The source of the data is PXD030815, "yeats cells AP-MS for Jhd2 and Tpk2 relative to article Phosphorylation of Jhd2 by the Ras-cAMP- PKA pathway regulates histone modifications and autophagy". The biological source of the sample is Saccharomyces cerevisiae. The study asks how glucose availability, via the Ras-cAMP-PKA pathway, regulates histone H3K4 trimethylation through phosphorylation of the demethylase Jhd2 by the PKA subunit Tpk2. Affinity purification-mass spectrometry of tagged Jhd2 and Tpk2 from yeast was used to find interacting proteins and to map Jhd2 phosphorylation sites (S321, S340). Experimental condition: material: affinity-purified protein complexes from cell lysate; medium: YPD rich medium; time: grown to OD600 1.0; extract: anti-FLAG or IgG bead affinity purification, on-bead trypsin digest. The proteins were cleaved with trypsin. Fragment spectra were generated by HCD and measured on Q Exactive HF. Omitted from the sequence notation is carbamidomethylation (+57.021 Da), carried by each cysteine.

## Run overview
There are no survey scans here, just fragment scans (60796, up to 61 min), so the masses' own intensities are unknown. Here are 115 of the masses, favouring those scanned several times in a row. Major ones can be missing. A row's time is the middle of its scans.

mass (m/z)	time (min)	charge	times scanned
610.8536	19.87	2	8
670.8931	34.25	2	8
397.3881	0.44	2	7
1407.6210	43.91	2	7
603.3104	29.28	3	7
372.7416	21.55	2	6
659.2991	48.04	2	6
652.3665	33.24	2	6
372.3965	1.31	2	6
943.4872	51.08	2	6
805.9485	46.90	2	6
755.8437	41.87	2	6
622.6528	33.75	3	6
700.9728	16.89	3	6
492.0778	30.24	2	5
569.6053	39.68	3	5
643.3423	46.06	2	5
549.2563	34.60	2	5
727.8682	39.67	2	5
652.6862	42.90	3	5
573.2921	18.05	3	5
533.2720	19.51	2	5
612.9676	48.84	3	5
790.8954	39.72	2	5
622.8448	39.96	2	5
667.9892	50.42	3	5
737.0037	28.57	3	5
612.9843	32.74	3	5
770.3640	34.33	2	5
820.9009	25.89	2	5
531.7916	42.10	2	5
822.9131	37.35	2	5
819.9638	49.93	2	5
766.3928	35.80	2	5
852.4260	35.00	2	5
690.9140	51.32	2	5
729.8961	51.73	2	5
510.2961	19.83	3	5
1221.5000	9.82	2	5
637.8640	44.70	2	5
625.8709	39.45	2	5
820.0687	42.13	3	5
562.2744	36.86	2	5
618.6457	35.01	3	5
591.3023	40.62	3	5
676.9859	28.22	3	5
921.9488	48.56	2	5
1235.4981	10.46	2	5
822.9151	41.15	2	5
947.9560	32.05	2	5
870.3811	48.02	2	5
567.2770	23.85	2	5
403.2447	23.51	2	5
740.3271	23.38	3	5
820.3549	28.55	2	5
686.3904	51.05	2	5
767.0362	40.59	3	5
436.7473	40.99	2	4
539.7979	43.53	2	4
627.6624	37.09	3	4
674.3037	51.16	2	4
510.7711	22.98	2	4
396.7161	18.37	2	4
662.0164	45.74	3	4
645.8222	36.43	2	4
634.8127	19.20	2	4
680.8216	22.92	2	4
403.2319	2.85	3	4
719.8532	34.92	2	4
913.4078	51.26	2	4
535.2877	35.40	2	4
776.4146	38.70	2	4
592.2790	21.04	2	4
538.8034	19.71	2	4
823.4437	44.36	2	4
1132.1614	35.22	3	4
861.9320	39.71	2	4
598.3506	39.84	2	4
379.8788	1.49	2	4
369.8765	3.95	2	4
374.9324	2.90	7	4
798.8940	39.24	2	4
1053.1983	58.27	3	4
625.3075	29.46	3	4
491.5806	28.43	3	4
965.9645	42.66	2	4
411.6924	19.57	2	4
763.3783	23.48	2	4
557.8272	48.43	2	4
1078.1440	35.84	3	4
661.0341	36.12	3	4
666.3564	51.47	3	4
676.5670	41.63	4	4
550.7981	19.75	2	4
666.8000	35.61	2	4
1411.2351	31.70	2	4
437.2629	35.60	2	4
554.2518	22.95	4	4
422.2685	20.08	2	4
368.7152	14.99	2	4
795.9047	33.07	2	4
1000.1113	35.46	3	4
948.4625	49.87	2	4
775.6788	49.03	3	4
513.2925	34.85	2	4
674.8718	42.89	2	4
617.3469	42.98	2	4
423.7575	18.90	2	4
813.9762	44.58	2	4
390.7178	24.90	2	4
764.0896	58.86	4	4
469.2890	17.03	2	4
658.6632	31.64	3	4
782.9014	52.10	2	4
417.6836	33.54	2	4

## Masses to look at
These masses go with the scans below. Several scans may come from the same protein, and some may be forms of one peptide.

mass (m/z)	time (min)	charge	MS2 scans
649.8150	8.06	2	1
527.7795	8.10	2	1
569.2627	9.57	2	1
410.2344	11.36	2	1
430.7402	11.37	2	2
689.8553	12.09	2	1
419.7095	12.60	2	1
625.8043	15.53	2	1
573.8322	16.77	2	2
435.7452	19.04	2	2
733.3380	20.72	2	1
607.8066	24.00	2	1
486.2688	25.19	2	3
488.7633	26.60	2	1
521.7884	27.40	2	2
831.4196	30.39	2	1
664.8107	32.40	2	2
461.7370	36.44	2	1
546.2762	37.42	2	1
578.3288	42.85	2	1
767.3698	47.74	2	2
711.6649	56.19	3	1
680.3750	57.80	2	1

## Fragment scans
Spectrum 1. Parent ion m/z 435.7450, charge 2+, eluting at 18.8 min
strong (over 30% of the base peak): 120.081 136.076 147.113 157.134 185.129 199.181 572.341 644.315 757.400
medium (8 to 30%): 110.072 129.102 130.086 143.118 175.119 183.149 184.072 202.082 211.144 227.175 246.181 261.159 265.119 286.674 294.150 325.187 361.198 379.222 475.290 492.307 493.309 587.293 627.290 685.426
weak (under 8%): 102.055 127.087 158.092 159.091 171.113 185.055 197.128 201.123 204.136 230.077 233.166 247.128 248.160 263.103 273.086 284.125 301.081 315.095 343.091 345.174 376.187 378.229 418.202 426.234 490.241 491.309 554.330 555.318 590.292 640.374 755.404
Interpretation: ILGPEWR [0.99]
Matched peaks: 644.315 y5, 199.181 a2, 757.400 y6, 361.198 y2, 175.119 y1, 294.150 y4++, 227.175 b2, 587.293 y4, 627.290 y5-NH3, 490.241 y3, 158.092 y1-NH3, 284.125 internal-GPE, 159.091 Imm-W, 102.055 Imm-E

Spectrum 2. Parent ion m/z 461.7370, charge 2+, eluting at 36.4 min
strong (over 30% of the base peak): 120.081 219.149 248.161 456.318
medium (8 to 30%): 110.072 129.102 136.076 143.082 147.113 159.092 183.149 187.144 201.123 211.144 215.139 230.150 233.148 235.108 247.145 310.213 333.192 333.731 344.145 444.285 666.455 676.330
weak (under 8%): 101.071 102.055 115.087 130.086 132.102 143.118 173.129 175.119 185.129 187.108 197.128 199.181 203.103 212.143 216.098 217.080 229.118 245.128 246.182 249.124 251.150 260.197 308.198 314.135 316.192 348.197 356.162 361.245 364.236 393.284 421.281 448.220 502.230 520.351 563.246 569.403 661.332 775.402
Interpretation: FVLDDWK [0.99]
Matched peaks: 120.081 Imm-F, 219.149 a2, 676.330 y5, 333.192 y2, 147.113 y1, 129.102 y1-H2O, 159.092 Imm-W, 344.145 internal-LDD, 247.145 b2, 130.086 y1-NH3, 448.220 y3, 563.246 y4, 775.402 y6

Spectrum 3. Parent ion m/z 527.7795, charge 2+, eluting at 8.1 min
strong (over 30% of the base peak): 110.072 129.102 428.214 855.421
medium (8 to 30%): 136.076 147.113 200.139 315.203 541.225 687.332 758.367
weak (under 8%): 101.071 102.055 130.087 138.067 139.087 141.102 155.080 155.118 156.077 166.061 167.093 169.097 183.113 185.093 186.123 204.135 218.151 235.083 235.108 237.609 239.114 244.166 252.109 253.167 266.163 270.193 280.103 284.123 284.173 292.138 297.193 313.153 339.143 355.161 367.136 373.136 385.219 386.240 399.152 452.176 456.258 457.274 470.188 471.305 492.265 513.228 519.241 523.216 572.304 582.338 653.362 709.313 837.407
Interpretation: AKPADDAAPAK [0.99]
Matched peaks: 129.102 y1-H2O, 855.421 y9, 428.214 y9++, 315.203 y3, 200.139 b2, 541.225 internal-PADDAA, 147.113 y1, 687.332 y7, 758.367 y8, 169.097 internal-PA, 130.087 y1-NH3, 399.152 internal-PADD, 284.123 internal-PAD, 141.102 internal-PA-CO, 457.274 y5, 386.240 y4, 470.188 internal-PADDA, 183.113 b2-NH3, 572.304 y6, 492.265 y10++, 297.193 b3, 218.151 y2, 837.407 b9, 373.136 internal-ADDA, 355.161 internal-DAAP

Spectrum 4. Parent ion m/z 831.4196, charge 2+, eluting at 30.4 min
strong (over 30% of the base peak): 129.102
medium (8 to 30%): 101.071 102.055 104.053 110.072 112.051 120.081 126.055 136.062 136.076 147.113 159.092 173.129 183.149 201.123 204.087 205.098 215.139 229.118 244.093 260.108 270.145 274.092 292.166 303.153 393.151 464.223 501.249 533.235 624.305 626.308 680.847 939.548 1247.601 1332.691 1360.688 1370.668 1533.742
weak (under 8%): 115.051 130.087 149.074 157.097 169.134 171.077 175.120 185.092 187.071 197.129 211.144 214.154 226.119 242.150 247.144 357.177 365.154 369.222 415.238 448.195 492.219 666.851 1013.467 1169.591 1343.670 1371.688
Interpretation: KYSNDDTRPVALPW [0.99]
Matched peaks: 136.076 Imm-Y, 1360.688 b12, 1332.691 a12, 1370.668 y12, 939.548 y8, 205.098 y1, 680.847 b12++, 624.305 b11++, 159.092 Imm-W, 292.166 b2, 1247.601 b11, 1533.742 y13, 1169.591 y10, 415.238 y3, 1343.670 b12-NH3

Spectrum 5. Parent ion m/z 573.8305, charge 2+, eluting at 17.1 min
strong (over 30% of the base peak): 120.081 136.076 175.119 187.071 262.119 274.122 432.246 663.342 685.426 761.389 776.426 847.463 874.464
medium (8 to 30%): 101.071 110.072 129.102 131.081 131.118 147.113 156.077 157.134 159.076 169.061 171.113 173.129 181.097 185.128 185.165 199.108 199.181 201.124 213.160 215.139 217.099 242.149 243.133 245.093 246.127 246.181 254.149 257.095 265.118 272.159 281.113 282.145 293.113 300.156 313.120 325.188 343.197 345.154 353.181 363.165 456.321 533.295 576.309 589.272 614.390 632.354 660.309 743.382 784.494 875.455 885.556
Interpretation: FNTVAASPIVK [0.99]
Matched peaks: 120.081 Imm-F, 685.426 y7, 262.119 b2, 456.321 y4, 129.102 y1-H2O, 147.113 y1, 345.154 b3-H2O, 363.165 b3, 784.494 y8, 614.390 y6, 246.181 y2, 245.093 b2-NH3

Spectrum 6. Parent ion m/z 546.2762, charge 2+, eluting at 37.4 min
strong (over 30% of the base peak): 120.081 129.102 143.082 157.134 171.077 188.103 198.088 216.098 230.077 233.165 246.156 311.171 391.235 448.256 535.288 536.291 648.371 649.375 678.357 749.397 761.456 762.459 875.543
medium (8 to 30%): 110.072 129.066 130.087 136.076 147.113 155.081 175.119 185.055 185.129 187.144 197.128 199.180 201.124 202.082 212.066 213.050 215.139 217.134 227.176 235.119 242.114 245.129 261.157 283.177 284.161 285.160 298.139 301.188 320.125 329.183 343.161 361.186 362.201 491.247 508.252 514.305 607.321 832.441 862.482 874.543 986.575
Interpretation: DNLAAVFDAR [0.99]
Matched peaks: 230.077 b2, 120.081 Imm-F, 246.156 y2, 749.397 y7, 678.357 y6, 607.321 y5, 343.161 b3, 361.186 y3, 862.482 y8, 175.119 y1, 508.252 y4, 202.082 a2, 212.066 b2-H2O, 213.050 b2-NH3

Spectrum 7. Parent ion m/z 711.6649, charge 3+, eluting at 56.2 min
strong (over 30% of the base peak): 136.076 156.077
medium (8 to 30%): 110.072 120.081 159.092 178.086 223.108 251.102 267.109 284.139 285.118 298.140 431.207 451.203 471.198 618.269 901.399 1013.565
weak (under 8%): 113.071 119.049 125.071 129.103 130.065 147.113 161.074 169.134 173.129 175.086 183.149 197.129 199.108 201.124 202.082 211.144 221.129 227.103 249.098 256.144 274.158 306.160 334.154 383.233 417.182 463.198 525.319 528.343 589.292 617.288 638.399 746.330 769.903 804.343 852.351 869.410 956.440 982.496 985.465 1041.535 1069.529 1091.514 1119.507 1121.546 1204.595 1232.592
Interpretation: YSNDDTRPVALPWFWEH [0.99]
Matched peaks: 136.076 Imm-Y, 156.077 y1, 223.108 a2, 110.072 Imm-H, 120.081 Imm-F, 267.109 y2-H2O, 284.139 internal-PW, 159.092 Imm-W, 471.198 y3, 618.269 y4, 901.399 y6, 285.118 y2, 451.203 y6++, 431.207 internal-PWF, 251.102 b2, 256.144 internal-PW-CO, 1119.507 b10, 746.330 internal-PWFWE, 1204.595 a11, 804.343 y5, 1232.592 b11, 334.154 internal-WF, 197.129 internal-PV, 769.903 y12++, 169.134 internal-PV-CO, 985.465 y16++, 211.144 internal-LP, 183.149 internal-LP-CO, 1091.514 a10, 852.351 b7, 617.288 internal-PWFW, 306.160 internal-WF-CO, 463.198 internal-FWE, 202.082 internal-SN

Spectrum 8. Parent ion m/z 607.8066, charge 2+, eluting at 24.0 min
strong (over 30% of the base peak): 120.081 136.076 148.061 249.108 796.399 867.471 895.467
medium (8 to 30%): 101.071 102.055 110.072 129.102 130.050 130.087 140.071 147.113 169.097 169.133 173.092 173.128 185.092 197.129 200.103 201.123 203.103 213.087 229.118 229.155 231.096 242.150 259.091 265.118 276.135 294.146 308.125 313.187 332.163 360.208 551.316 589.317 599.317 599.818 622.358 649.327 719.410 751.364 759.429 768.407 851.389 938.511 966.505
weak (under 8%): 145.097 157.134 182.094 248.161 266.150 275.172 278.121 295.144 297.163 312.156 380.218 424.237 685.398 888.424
Interpretation: LRDYTFVATE [0.99]
Matched peaks: 120.081 Imm-F, 136.076 Imm-Y, 796.399 b6, 249.108 y2, 148.061 y1, 895.467 b7, 867.471 a7, 938.511 a8, 966.505 b8, 231.096 y2-H2O, 102.055 Imm-E, 768.407 a6, 130.050 y1-H2O, 649.327 b5

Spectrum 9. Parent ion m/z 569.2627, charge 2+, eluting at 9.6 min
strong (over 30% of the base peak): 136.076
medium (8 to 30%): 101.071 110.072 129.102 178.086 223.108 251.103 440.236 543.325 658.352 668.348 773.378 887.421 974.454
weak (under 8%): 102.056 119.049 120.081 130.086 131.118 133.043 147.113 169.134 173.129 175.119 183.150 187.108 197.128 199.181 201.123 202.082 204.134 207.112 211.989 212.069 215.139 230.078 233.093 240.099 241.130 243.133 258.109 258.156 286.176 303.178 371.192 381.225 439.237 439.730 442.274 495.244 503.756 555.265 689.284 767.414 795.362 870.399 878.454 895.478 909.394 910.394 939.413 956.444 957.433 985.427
Interpretation: YSNDDTRPVA [0.99]
Matched peaks: 136.076 Imm-Y, 543.325 y5, 223.108 a2, 974.454 y9, 887.421 y8, 658.352 y6, 251.103 b2, 773.378 y7, 286.176 y3, 197.128 internal-PV, 957.433 y9-NH3, 202.082 internal-SN, 169.134 internal-PV-CO, 870.399 y8-NH3, 442.274 y4, 956.444 y9-H2O, 230.078 internal-ND, 258.156 internal-TR, 233.093 b2-H2O

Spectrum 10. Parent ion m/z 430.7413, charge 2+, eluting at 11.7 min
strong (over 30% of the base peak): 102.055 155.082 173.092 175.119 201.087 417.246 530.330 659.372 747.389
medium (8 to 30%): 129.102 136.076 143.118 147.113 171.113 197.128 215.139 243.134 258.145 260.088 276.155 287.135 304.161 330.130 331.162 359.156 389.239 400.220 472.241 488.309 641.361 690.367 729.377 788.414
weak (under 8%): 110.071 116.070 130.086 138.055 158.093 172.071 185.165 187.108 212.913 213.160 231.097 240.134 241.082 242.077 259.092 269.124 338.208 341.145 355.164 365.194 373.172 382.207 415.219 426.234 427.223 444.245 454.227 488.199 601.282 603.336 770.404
Interpretation: LGSDVIEK [0.99]
Matched peaks: 747.389 y7, 102.055 Imm-E, 359.156 internal-GSDV, 276.155 y2, 389.239 y3, 690.367 y6, 171.113 b2, 258.145 b3, 147.113 y1, 143.118 a2, 488.309 y4, 129.102 y1-H2O, 260.088 internal-GSD, 729.377 y7-H2O, 472.241 b5, 444.245 a5, 130.086 y1-NH3, 242.077 internal-GSD-H2O, 603.336 y5, 240.134 b3-H2O, 415.219 internal-SDVI, 454.227 b5-H2O, 365.194 y7-H2O++, 355.164 b4-H2O, 373.172 b4

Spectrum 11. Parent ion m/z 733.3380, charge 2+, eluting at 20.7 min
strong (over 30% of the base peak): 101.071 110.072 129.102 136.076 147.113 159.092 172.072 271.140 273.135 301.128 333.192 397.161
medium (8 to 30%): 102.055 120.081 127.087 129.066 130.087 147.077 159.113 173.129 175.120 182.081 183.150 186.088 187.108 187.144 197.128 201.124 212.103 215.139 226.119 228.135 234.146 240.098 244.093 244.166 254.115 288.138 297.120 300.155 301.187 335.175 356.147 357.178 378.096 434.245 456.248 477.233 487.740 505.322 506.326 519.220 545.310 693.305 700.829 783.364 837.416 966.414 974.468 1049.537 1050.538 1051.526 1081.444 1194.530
Interpretation: HYNPEEYSIWK [0.25]; HYNPEEYSLWK [0.25]
Leucine and isoleucine cannot be told apart here.
Matched peaks under the best match: 110.072 Imm-H, 129.102 y1-H2O, 136.076 Imm-Y, 147.113 y1, 159.092 Imm-W, 273.135 a2, 397.161 b3-H2O, 333.192 y2, 301.128 b2, 130.087 y1-NH3, 1051.526 y8, 356.147 internal-PEE, 102.055 Imm-E

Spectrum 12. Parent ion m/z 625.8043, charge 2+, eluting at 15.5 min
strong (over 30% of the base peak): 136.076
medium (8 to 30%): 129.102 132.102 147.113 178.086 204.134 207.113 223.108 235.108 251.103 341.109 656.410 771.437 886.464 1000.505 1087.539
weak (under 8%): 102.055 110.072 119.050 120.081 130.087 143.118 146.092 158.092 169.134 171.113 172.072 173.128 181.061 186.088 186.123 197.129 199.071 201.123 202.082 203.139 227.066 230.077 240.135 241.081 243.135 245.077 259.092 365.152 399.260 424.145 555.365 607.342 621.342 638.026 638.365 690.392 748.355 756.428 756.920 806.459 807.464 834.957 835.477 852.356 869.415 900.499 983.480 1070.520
Compared with scan 9, the neutral mass is about 113.08 Da heavier. The peaks in common include scan 9's b2. Shifted by that mass: scan 9's y3 to 399.260 (y4 here), y4 to 555.365 (y5 here), y5 to 656.410 (y6 here), y6 to 771.437 (y7 here), y7 to 886.464 (y8 here).
Interpretation: YSNDDTRPVAL [0.99]
Matched peaks: 136.076 Imm-Y, 656.410 y6, 223.108 a2, 1000.505 y9, 1087.539 y10, 132.102 y1, 886.464 y8, 771.437 y7, 251.103 b2, 169.134 internal-PV-CO, 203.139 y2, 197.129 internal-PV, 202.082 internal-SN, 230.077 internal-ND, 983.480 y9-NH3, 1070.520 y10-NH3, 399.260 y4, 852.356 b7, 555.365 y5, 143.118 internal-VA-CO, 171.113 internal-VA

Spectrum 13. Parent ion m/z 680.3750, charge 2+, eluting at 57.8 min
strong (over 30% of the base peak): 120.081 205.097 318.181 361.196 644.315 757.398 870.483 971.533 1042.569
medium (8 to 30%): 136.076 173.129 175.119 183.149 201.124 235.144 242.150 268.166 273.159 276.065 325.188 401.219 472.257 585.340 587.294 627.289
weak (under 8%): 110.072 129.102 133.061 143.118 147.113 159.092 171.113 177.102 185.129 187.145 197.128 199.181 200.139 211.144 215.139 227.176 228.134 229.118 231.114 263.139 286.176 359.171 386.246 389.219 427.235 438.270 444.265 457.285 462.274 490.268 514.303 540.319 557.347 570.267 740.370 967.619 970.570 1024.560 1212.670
Relative to scan 1, this peptide measures about 489.26 Da heavier. Recurring here: scan 1's y1, y2, y4, y5 and y6.
Interpretation: FGLATILGPEWR [0.99]
Matched peaks: 644.315 y5, 757.398 y6, 971.533 y8, 120.081 Imm-F, 318.181 b3, 870.483 y7, 1042.569 y9, 361.196 y2, 205.097 b2, 587.294 y4, 472.257 b5-H2O, 175.119 y1, 268.166 internal-LGP, 585.340 b6-H2O, 627.289 y5-NH3, 242.150 internal-GLA, 171.113 internal-GL, 159.092 Imm-W, 197.128 internal-TI-H2O, 389.219 b4, 215.139 internal-TI, 187.145 internal-TI-CO, 286.176 internal-LAT, 1024.560 y9-H2O, 199.181 internal-IL-CO, 570.267 y4-NH3, 177.102 a2, 490.268 b5, 143.118 internal-GL-CO, 227.176 internal-IL, 185.129 internal-LA, 427.235 y7-NH3++, 1212.670 y11, 740.370 y6-NH3, 462.274 a5

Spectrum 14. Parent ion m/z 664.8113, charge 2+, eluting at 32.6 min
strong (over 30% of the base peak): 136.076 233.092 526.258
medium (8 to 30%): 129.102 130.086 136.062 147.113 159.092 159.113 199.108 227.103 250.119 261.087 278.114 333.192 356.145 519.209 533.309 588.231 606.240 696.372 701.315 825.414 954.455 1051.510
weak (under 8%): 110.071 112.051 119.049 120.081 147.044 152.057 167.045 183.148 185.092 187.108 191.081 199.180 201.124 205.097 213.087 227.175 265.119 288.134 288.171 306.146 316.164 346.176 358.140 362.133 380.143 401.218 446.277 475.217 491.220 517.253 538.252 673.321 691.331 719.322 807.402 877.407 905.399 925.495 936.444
Interpretation: YNPEEYSIWK [0.50]; YNPEEYSLWK [0.50]
Leucine and isoleucine cannot be told apart here.
Matched peaks under the best match: 136.076 Imm-Y, 526.258 y8++, 1051.510 y8, 333.192 y2, 356.145 internal-PEE, 278.114 b2, 261.087 b2-NH3, 227.103 internal-PE, 825.414 y6, 199.108 internal-PE-CO, 147.113 y1, 954.455 y7, 159.092 Imm-W, 129.102 y1-H2O, 696.372 y5, 533.309 y4, 606.240 internal-PEEYS, 250.119 a2, 519.209 internal-PEEY, 130.086 y1-NH3, 446.277 y3, 719.322 internal-PEEYSI, 517.253 y8-H2O++, 362.133 internal-EYS-H2O, 316.164 y2-NH3, 936.444 y7-H2O, 201.124 internal-SI, 807.402 y6-H2O, 358.140 b3-NH3, 380.143 internal-EYS

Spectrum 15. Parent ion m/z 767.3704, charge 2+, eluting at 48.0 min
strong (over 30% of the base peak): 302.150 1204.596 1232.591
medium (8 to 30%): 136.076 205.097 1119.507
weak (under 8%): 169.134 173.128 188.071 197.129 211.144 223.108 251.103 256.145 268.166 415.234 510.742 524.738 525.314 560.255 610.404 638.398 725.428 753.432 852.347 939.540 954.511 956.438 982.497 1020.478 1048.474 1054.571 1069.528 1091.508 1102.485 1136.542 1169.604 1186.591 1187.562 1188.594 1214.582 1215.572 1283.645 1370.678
Relative to scan 4, the neutral mass is about 128.10 Da lighter. Recurring here: that scan's y1, y3, y8, y10 and y12. Moved by the same mass, divided by the ion's charge: that scan's b11 to 1119.507 (b10 here), b11++ to 560.255 (b10++ here), b12 to 1232.591 (b11 here).
Interpretation: YSNDDTRPVALPW [0.99]
Matched peaks: 302.150 y2, 1204.596 a11, 1232.591 b11, 1119.507 b10, 136.076 Imm-Y, 205.097 y1, 1091.508 a10, 852.347 b7, 223.108 a2, 939.540 y8, 169.134 internal-PV-CO, 1283.645 y11, 415.234 y3, 251.103 b2, 197.129 internal-PV, 1020.478 a9, 268.166 internal-PVA, 1048.474 b9, 1370.678 y12, 1169.604 y10, 1215.572 b11-NH3, 1054.571 y9, 560.255 b10++, 524.738 b9++, 1214.582 b11-H2O, 211.144 internal-LP, 1102.485 b10-NH3

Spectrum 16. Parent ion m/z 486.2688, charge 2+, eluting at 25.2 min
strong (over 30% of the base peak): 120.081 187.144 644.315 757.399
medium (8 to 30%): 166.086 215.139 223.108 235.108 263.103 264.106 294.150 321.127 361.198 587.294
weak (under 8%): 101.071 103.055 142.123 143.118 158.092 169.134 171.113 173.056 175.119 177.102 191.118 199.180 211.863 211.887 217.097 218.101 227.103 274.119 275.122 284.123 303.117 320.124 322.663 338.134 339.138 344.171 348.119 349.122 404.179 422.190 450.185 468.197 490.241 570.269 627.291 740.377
Relative to scan 1, this peptide measures about 101.05 Da heavier. Shared peaks include scan 1's y1, y2, y3, y4, y4++, y5 and y6.
Interpretation: TILGPEWR [0.99]
Matched peaks: 187.144 a2, 757.399 y6, 644.315 y5, 215.139 b2, 361.198 y2, 294.150 y4++, 587.294 y4, 175.119 y1, 143.118 internal-LG-CO, 627.291 y5-NH3, 344.171 y2-NH3, 570.269 y4-NH3, 740.377 y6-NH3, 171.113 internal-LG, 490.241 y3, 284.123 internal-GPE, 227.103 internal-PE, 322.663 y5++, 158.092 y1-NH3

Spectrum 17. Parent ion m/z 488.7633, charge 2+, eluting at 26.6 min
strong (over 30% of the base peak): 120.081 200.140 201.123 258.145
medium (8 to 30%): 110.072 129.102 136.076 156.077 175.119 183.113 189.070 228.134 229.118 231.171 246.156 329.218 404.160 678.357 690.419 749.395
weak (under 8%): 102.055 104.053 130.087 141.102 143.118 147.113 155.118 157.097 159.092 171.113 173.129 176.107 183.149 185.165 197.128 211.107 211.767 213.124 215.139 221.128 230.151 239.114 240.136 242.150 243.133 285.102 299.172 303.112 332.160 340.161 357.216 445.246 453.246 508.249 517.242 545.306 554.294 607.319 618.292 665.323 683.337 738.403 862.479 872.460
Against scan 6, the neutral mass is about 115.03 Da lighter. Shared peaks include scan 6's y1, y2, y4, y5, y6, y7 and y8. Shifted by that mass: that scan's b3 to 228.134 (b2 here).
Interpretation: NLAAVFDAR [0.99]
Matched peaks: 120.081 Imm-F, 200.140 a2, 749.395 y7, 246.156 y2, 228.134 b2, 678.357 y6, 175.119 y1, 299.172 b3, 607.319 y5, 242.150 internal-AAV, 508.249 y4, 862.479 y8, 211.107 b2-NH3

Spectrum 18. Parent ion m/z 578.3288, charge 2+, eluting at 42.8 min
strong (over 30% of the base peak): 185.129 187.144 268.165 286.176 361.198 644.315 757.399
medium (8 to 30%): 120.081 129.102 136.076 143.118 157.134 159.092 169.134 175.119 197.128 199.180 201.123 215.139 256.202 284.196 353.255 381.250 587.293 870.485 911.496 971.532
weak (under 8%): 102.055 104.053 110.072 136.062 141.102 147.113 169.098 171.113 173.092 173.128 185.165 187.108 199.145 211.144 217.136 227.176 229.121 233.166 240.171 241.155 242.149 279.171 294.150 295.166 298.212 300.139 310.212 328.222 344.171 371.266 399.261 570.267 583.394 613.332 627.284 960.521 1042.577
Compared with scan 16, the neutral mass is about 184.12 Da heavier. Shared peaks include that scan's y1, y2, y4, y5 and y6. Shifted by that mass: that scan's b2 to 399.261 (b4 here).
Interpretation: LATILGPEWR [0.99]
Matched peaks: 644.315 y5, 757.399 y6, 268.165 b3-H2O, 187.144 internal-TI-CO, 185.129 b2, 286.176 b3, 361.198 y2, 587.293 y4, 971.532 y8, 157.134 a2, 284.196 internal-ILG, 381.250 b4-H2O, 870.485 y7, 215.139 internal-TI, 175.119 y1, 197.128 internal-TI-H2O, 143.118 internal-LG-CO, 159.092 Imm-W, 199.180 internal-IL-CO, 227.176 internal-IL, 627.284 y5-NH3, 1042.577 y9, 399.261 b4, 371.266 a4, 173.092 internal-AT, 328.222 internal-TIL, 171.113 internal-LG, 344.171 y2-NH3, 310.212 internal-TIL-H2O, 102.055 Imm-E, 570.267 y4-NH3

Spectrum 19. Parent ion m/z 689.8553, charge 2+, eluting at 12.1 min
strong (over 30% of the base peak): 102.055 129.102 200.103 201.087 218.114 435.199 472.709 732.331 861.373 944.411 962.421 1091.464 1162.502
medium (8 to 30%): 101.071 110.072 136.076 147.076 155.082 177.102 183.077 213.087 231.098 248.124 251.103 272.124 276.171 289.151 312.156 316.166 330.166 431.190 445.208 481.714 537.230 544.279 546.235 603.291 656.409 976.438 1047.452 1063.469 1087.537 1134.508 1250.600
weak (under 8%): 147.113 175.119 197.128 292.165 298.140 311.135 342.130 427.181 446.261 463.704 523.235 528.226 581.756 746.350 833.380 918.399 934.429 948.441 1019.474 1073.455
Interpretation: KYSNDDTRPVAL [0.50]
Matched peaks: 1087.537 y10, 656.409 y6, 136.076 Imm-Y, 1250.600 y11, 292.165 b2

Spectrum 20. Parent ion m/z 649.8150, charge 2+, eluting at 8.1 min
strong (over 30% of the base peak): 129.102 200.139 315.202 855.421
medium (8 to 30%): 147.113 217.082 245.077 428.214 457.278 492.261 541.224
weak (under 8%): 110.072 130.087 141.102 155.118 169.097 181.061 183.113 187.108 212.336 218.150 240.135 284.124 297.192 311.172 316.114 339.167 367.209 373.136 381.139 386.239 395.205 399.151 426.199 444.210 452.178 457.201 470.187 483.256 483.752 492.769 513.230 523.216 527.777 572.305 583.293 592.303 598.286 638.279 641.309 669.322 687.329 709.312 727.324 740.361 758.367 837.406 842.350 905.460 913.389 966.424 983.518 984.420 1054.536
Relative to scan 3, this peptide measures about 244.07 Da heavier. Recurring here: that scan's y4, y5, y6, y7, y8, y9, y9++ and y10++. Moved by the same mass: that scan's b2 to 444.210 (b4 here).
Interpretation: DEAKPADDAAPAK [0.99]
Matched peaks: 129.102 y1-H2O, 855.421 y9, 315.202 y3, 200.139 y2-H2O, 245.077 b2, 541.224 internal-PADDAA, 147.113 y1, 492.261 y10++, 217.082 a2, 457.278 y5, 428.214 y9++, 386.239 y4, 316.114 b3, 984.420 b10, 399.151 internal-PADD, 284.124 internal-PAD, 669.322 y7-H2O, 169.097 internal-PA, 218.150 y2, 130.087 y1-NH3, 470.187 internal-PADDA, 983.518 y10, 572.305 y6, 297.192 y3-H2O, 527.777 y11++, 758.367 y8, 842.350 b8, 687.329 y7, 641.309 precursor-NH3++, 913.389 b9, 141.102 internal-PA-CO, 727.324 b7, 837.406 y9-H2O, 709.312 b7-H2O, 740.361 y8-H2O, 583.293 y12-H2O++, 592.303 y12++, 457.201 b9++, 426.199 b4-H2O, 444.210 b4, 311.172 internal-AAPA, 966.424 b10-H2O, 373.136 internal-ADDA, 483.752 y10-NH3++, 483.256 y10-H2O++, 240.135 internal-AAP

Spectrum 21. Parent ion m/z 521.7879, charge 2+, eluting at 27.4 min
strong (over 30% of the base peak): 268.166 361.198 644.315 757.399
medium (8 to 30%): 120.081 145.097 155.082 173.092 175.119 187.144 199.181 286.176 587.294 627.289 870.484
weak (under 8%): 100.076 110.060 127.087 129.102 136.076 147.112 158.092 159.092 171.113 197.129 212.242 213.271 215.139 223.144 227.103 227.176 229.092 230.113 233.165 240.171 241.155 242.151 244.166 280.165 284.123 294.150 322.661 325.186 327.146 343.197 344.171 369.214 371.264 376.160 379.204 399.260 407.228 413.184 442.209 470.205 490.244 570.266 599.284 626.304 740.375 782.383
Relative to scan 16, this peptide measures about 71.04 Da heavier. Recurring here: scan 16's y1, y2, y3, y4, y4++, y5, y5++ and y6. Shifted by that mass: scan 16's b2 to 286.176 (b3 here).
Interpretation: ATILGPEWR [0.99]
Matched peaks: 644.315 y5, 757.399 y6, 268.166 b3-H2O, 361.198 y2, 587.294 y4, 173.092 b2, 870.484 y7, 199.181 internal-IL-CO, 175.119 y1, 145.097 a2, 155.082 b2-H2O, 286.176 b3, 187.144 internal-TI-CO, 627.289 y5-NH3, 294.150 y4++, 227.176 internal-IL, 344.171 y2-NH3, 215.139 internal-TI, 570.266 y4-NH3, 284.123 internal-GPE, 227.103 internal-PE, 740.375 y6-NH3, 197.129 internal-TI-H2O, 171.113 internal-LG, 490.244 y3, 159.092 Imm-W, 322.661 y5++, 626.304 y5-H2O, 371.264 a4, 158.092 y1-NH3, 470.205 internal-GPEW, 379.204 y6++, 413.184 internal-PEW, 399.260 b4

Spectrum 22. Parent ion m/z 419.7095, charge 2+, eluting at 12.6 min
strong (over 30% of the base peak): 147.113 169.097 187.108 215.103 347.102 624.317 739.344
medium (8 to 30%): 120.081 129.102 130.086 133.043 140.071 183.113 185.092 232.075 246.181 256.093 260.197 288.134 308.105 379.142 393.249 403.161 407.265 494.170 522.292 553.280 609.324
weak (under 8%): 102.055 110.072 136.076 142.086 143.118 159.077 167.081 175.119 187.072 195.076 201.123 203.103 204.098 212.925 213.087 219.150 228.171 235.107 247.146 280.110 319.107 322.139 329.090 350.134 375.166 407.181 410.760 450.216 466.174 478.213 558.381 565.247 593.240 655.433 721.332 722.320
Interpretation: VDACFVK [0.99]
Matched peaks: 739.344 y6, 624.317 y5, 347.102 internal-DAC, 147.113 y1, 187.108 a2, 215.103 b2, 246.181 y2, 129.102 y1-H2O, 379.142 internal-ACF, 130.086 y1-NH3, 393.249 y3, 120.081 Imm-F, 232.075 internal-AC, 494.170 internal-DACF, 553.280 y4, 133.043 Imm-C(cam), 308.105 internal-CF, 280.110 internal-CF-CO, 219.150 internal-FV-CO, 721.332 y6-H2O, 593.240 b5, 187.072 internal-DA, 247.146 internal-FV, 478.213 internal-ACFV, 228.171 y2-H2O, 159.077 internal-DA-CO, 722.320 y6-NH3, 565.247 a5

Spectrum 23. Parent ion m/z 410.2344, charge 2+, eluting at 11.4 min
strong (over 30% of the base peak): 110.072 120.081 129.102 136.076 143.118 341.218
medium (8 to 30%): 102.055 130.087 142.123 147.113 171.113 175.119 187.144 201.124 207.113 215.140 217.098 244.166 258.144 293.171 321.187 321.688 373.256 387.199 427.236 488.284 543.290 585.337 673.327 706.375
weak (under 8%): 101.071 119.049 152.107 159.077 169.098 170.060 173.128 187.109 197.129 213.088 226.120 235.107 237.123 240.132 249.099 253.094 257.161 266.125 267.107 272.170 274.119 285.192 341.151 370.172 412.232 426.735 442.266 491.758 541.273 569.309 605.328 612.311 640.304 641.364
Interpretation: LTYTPPK [0.99]
Matched peaks: 136.076 Imm-Y, 341.218 y3, 129.102 y1-H2O, 187.144 a2, 147.113 y1, 130.087 y1-NH3, 244.166 y2, 706.375 y6, 215.140 b2, 605.328 y5, 442.266 y4, 197.129 b2-H2O

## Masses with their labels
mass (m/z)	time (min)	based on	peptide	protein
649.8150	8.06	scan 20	DEAKPADDAAPAK	TEF4
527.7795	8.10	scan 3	AKPADDAAPAK	TEF4
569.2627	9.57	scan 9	YSNDDTRPVA	TEF4
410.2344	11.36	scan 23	LTYTPPK	TEF4
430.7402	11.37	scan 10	LGSDVIEK	TEF4
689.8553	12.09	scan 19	KYSNDDTRPVAL (only a guess)	TEF4, if the peptide is right
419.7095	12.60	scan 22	VDACFVK	TEF4
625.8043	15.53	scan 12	YSNDDTRPVAL	TEF4
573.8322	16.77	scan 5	FNTVAASPIVK	TEF4
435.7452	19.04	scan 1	ILGPEWR	TEF4
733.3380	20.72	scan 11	HYNPEEYSIWK (only a guess)	TEF4 (or a close relative), if the peptide is right
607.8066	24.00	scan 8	LRDYTFVATE	TEF4
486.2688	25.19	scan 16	TILGPEWR	TEF4
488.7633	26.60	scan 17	NLAAVFDAR	TEF4
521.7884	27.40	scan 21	ATILGPEWR	TEF4
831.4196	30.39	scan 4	KYSNDDTRPVALPW	TEF4
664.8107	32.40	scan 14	YNPEEYSIWK (I or L uncertain)	TEF4 (or a close relative)
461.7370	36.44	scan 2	FVLDDWK	TEF4 (or a close relative)
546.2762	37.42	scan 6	DNLAAVFDAR	TEF4
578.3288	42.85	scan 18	LATILGPEWR	TEF4
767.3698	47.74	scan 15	YSNDDTRPVALPW	TEF4
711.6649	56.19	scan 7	YSNDDTRPVALPWFWEH	TEF4
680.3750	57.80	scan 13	FGLATILGPEWR	TEF4

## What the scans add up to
- Scans 1, 2, 3, 4, 5, 6, 7, 8, 9, 10, 12, 13, 14, 15, 16, 17, 18, 20, 21, 22 and 23: 21 peptides of Elongation factor 1-gamma 2 (TEF4, P36008). These scans cover residues 83-90, 126-132, 134-153, 168-179, 189-199, 212-218, 237-249, 263-269 and 271-298 of its 412 residues. 2 of the peptides could also come from a close relative. Scans 11 and 19 may belong here too.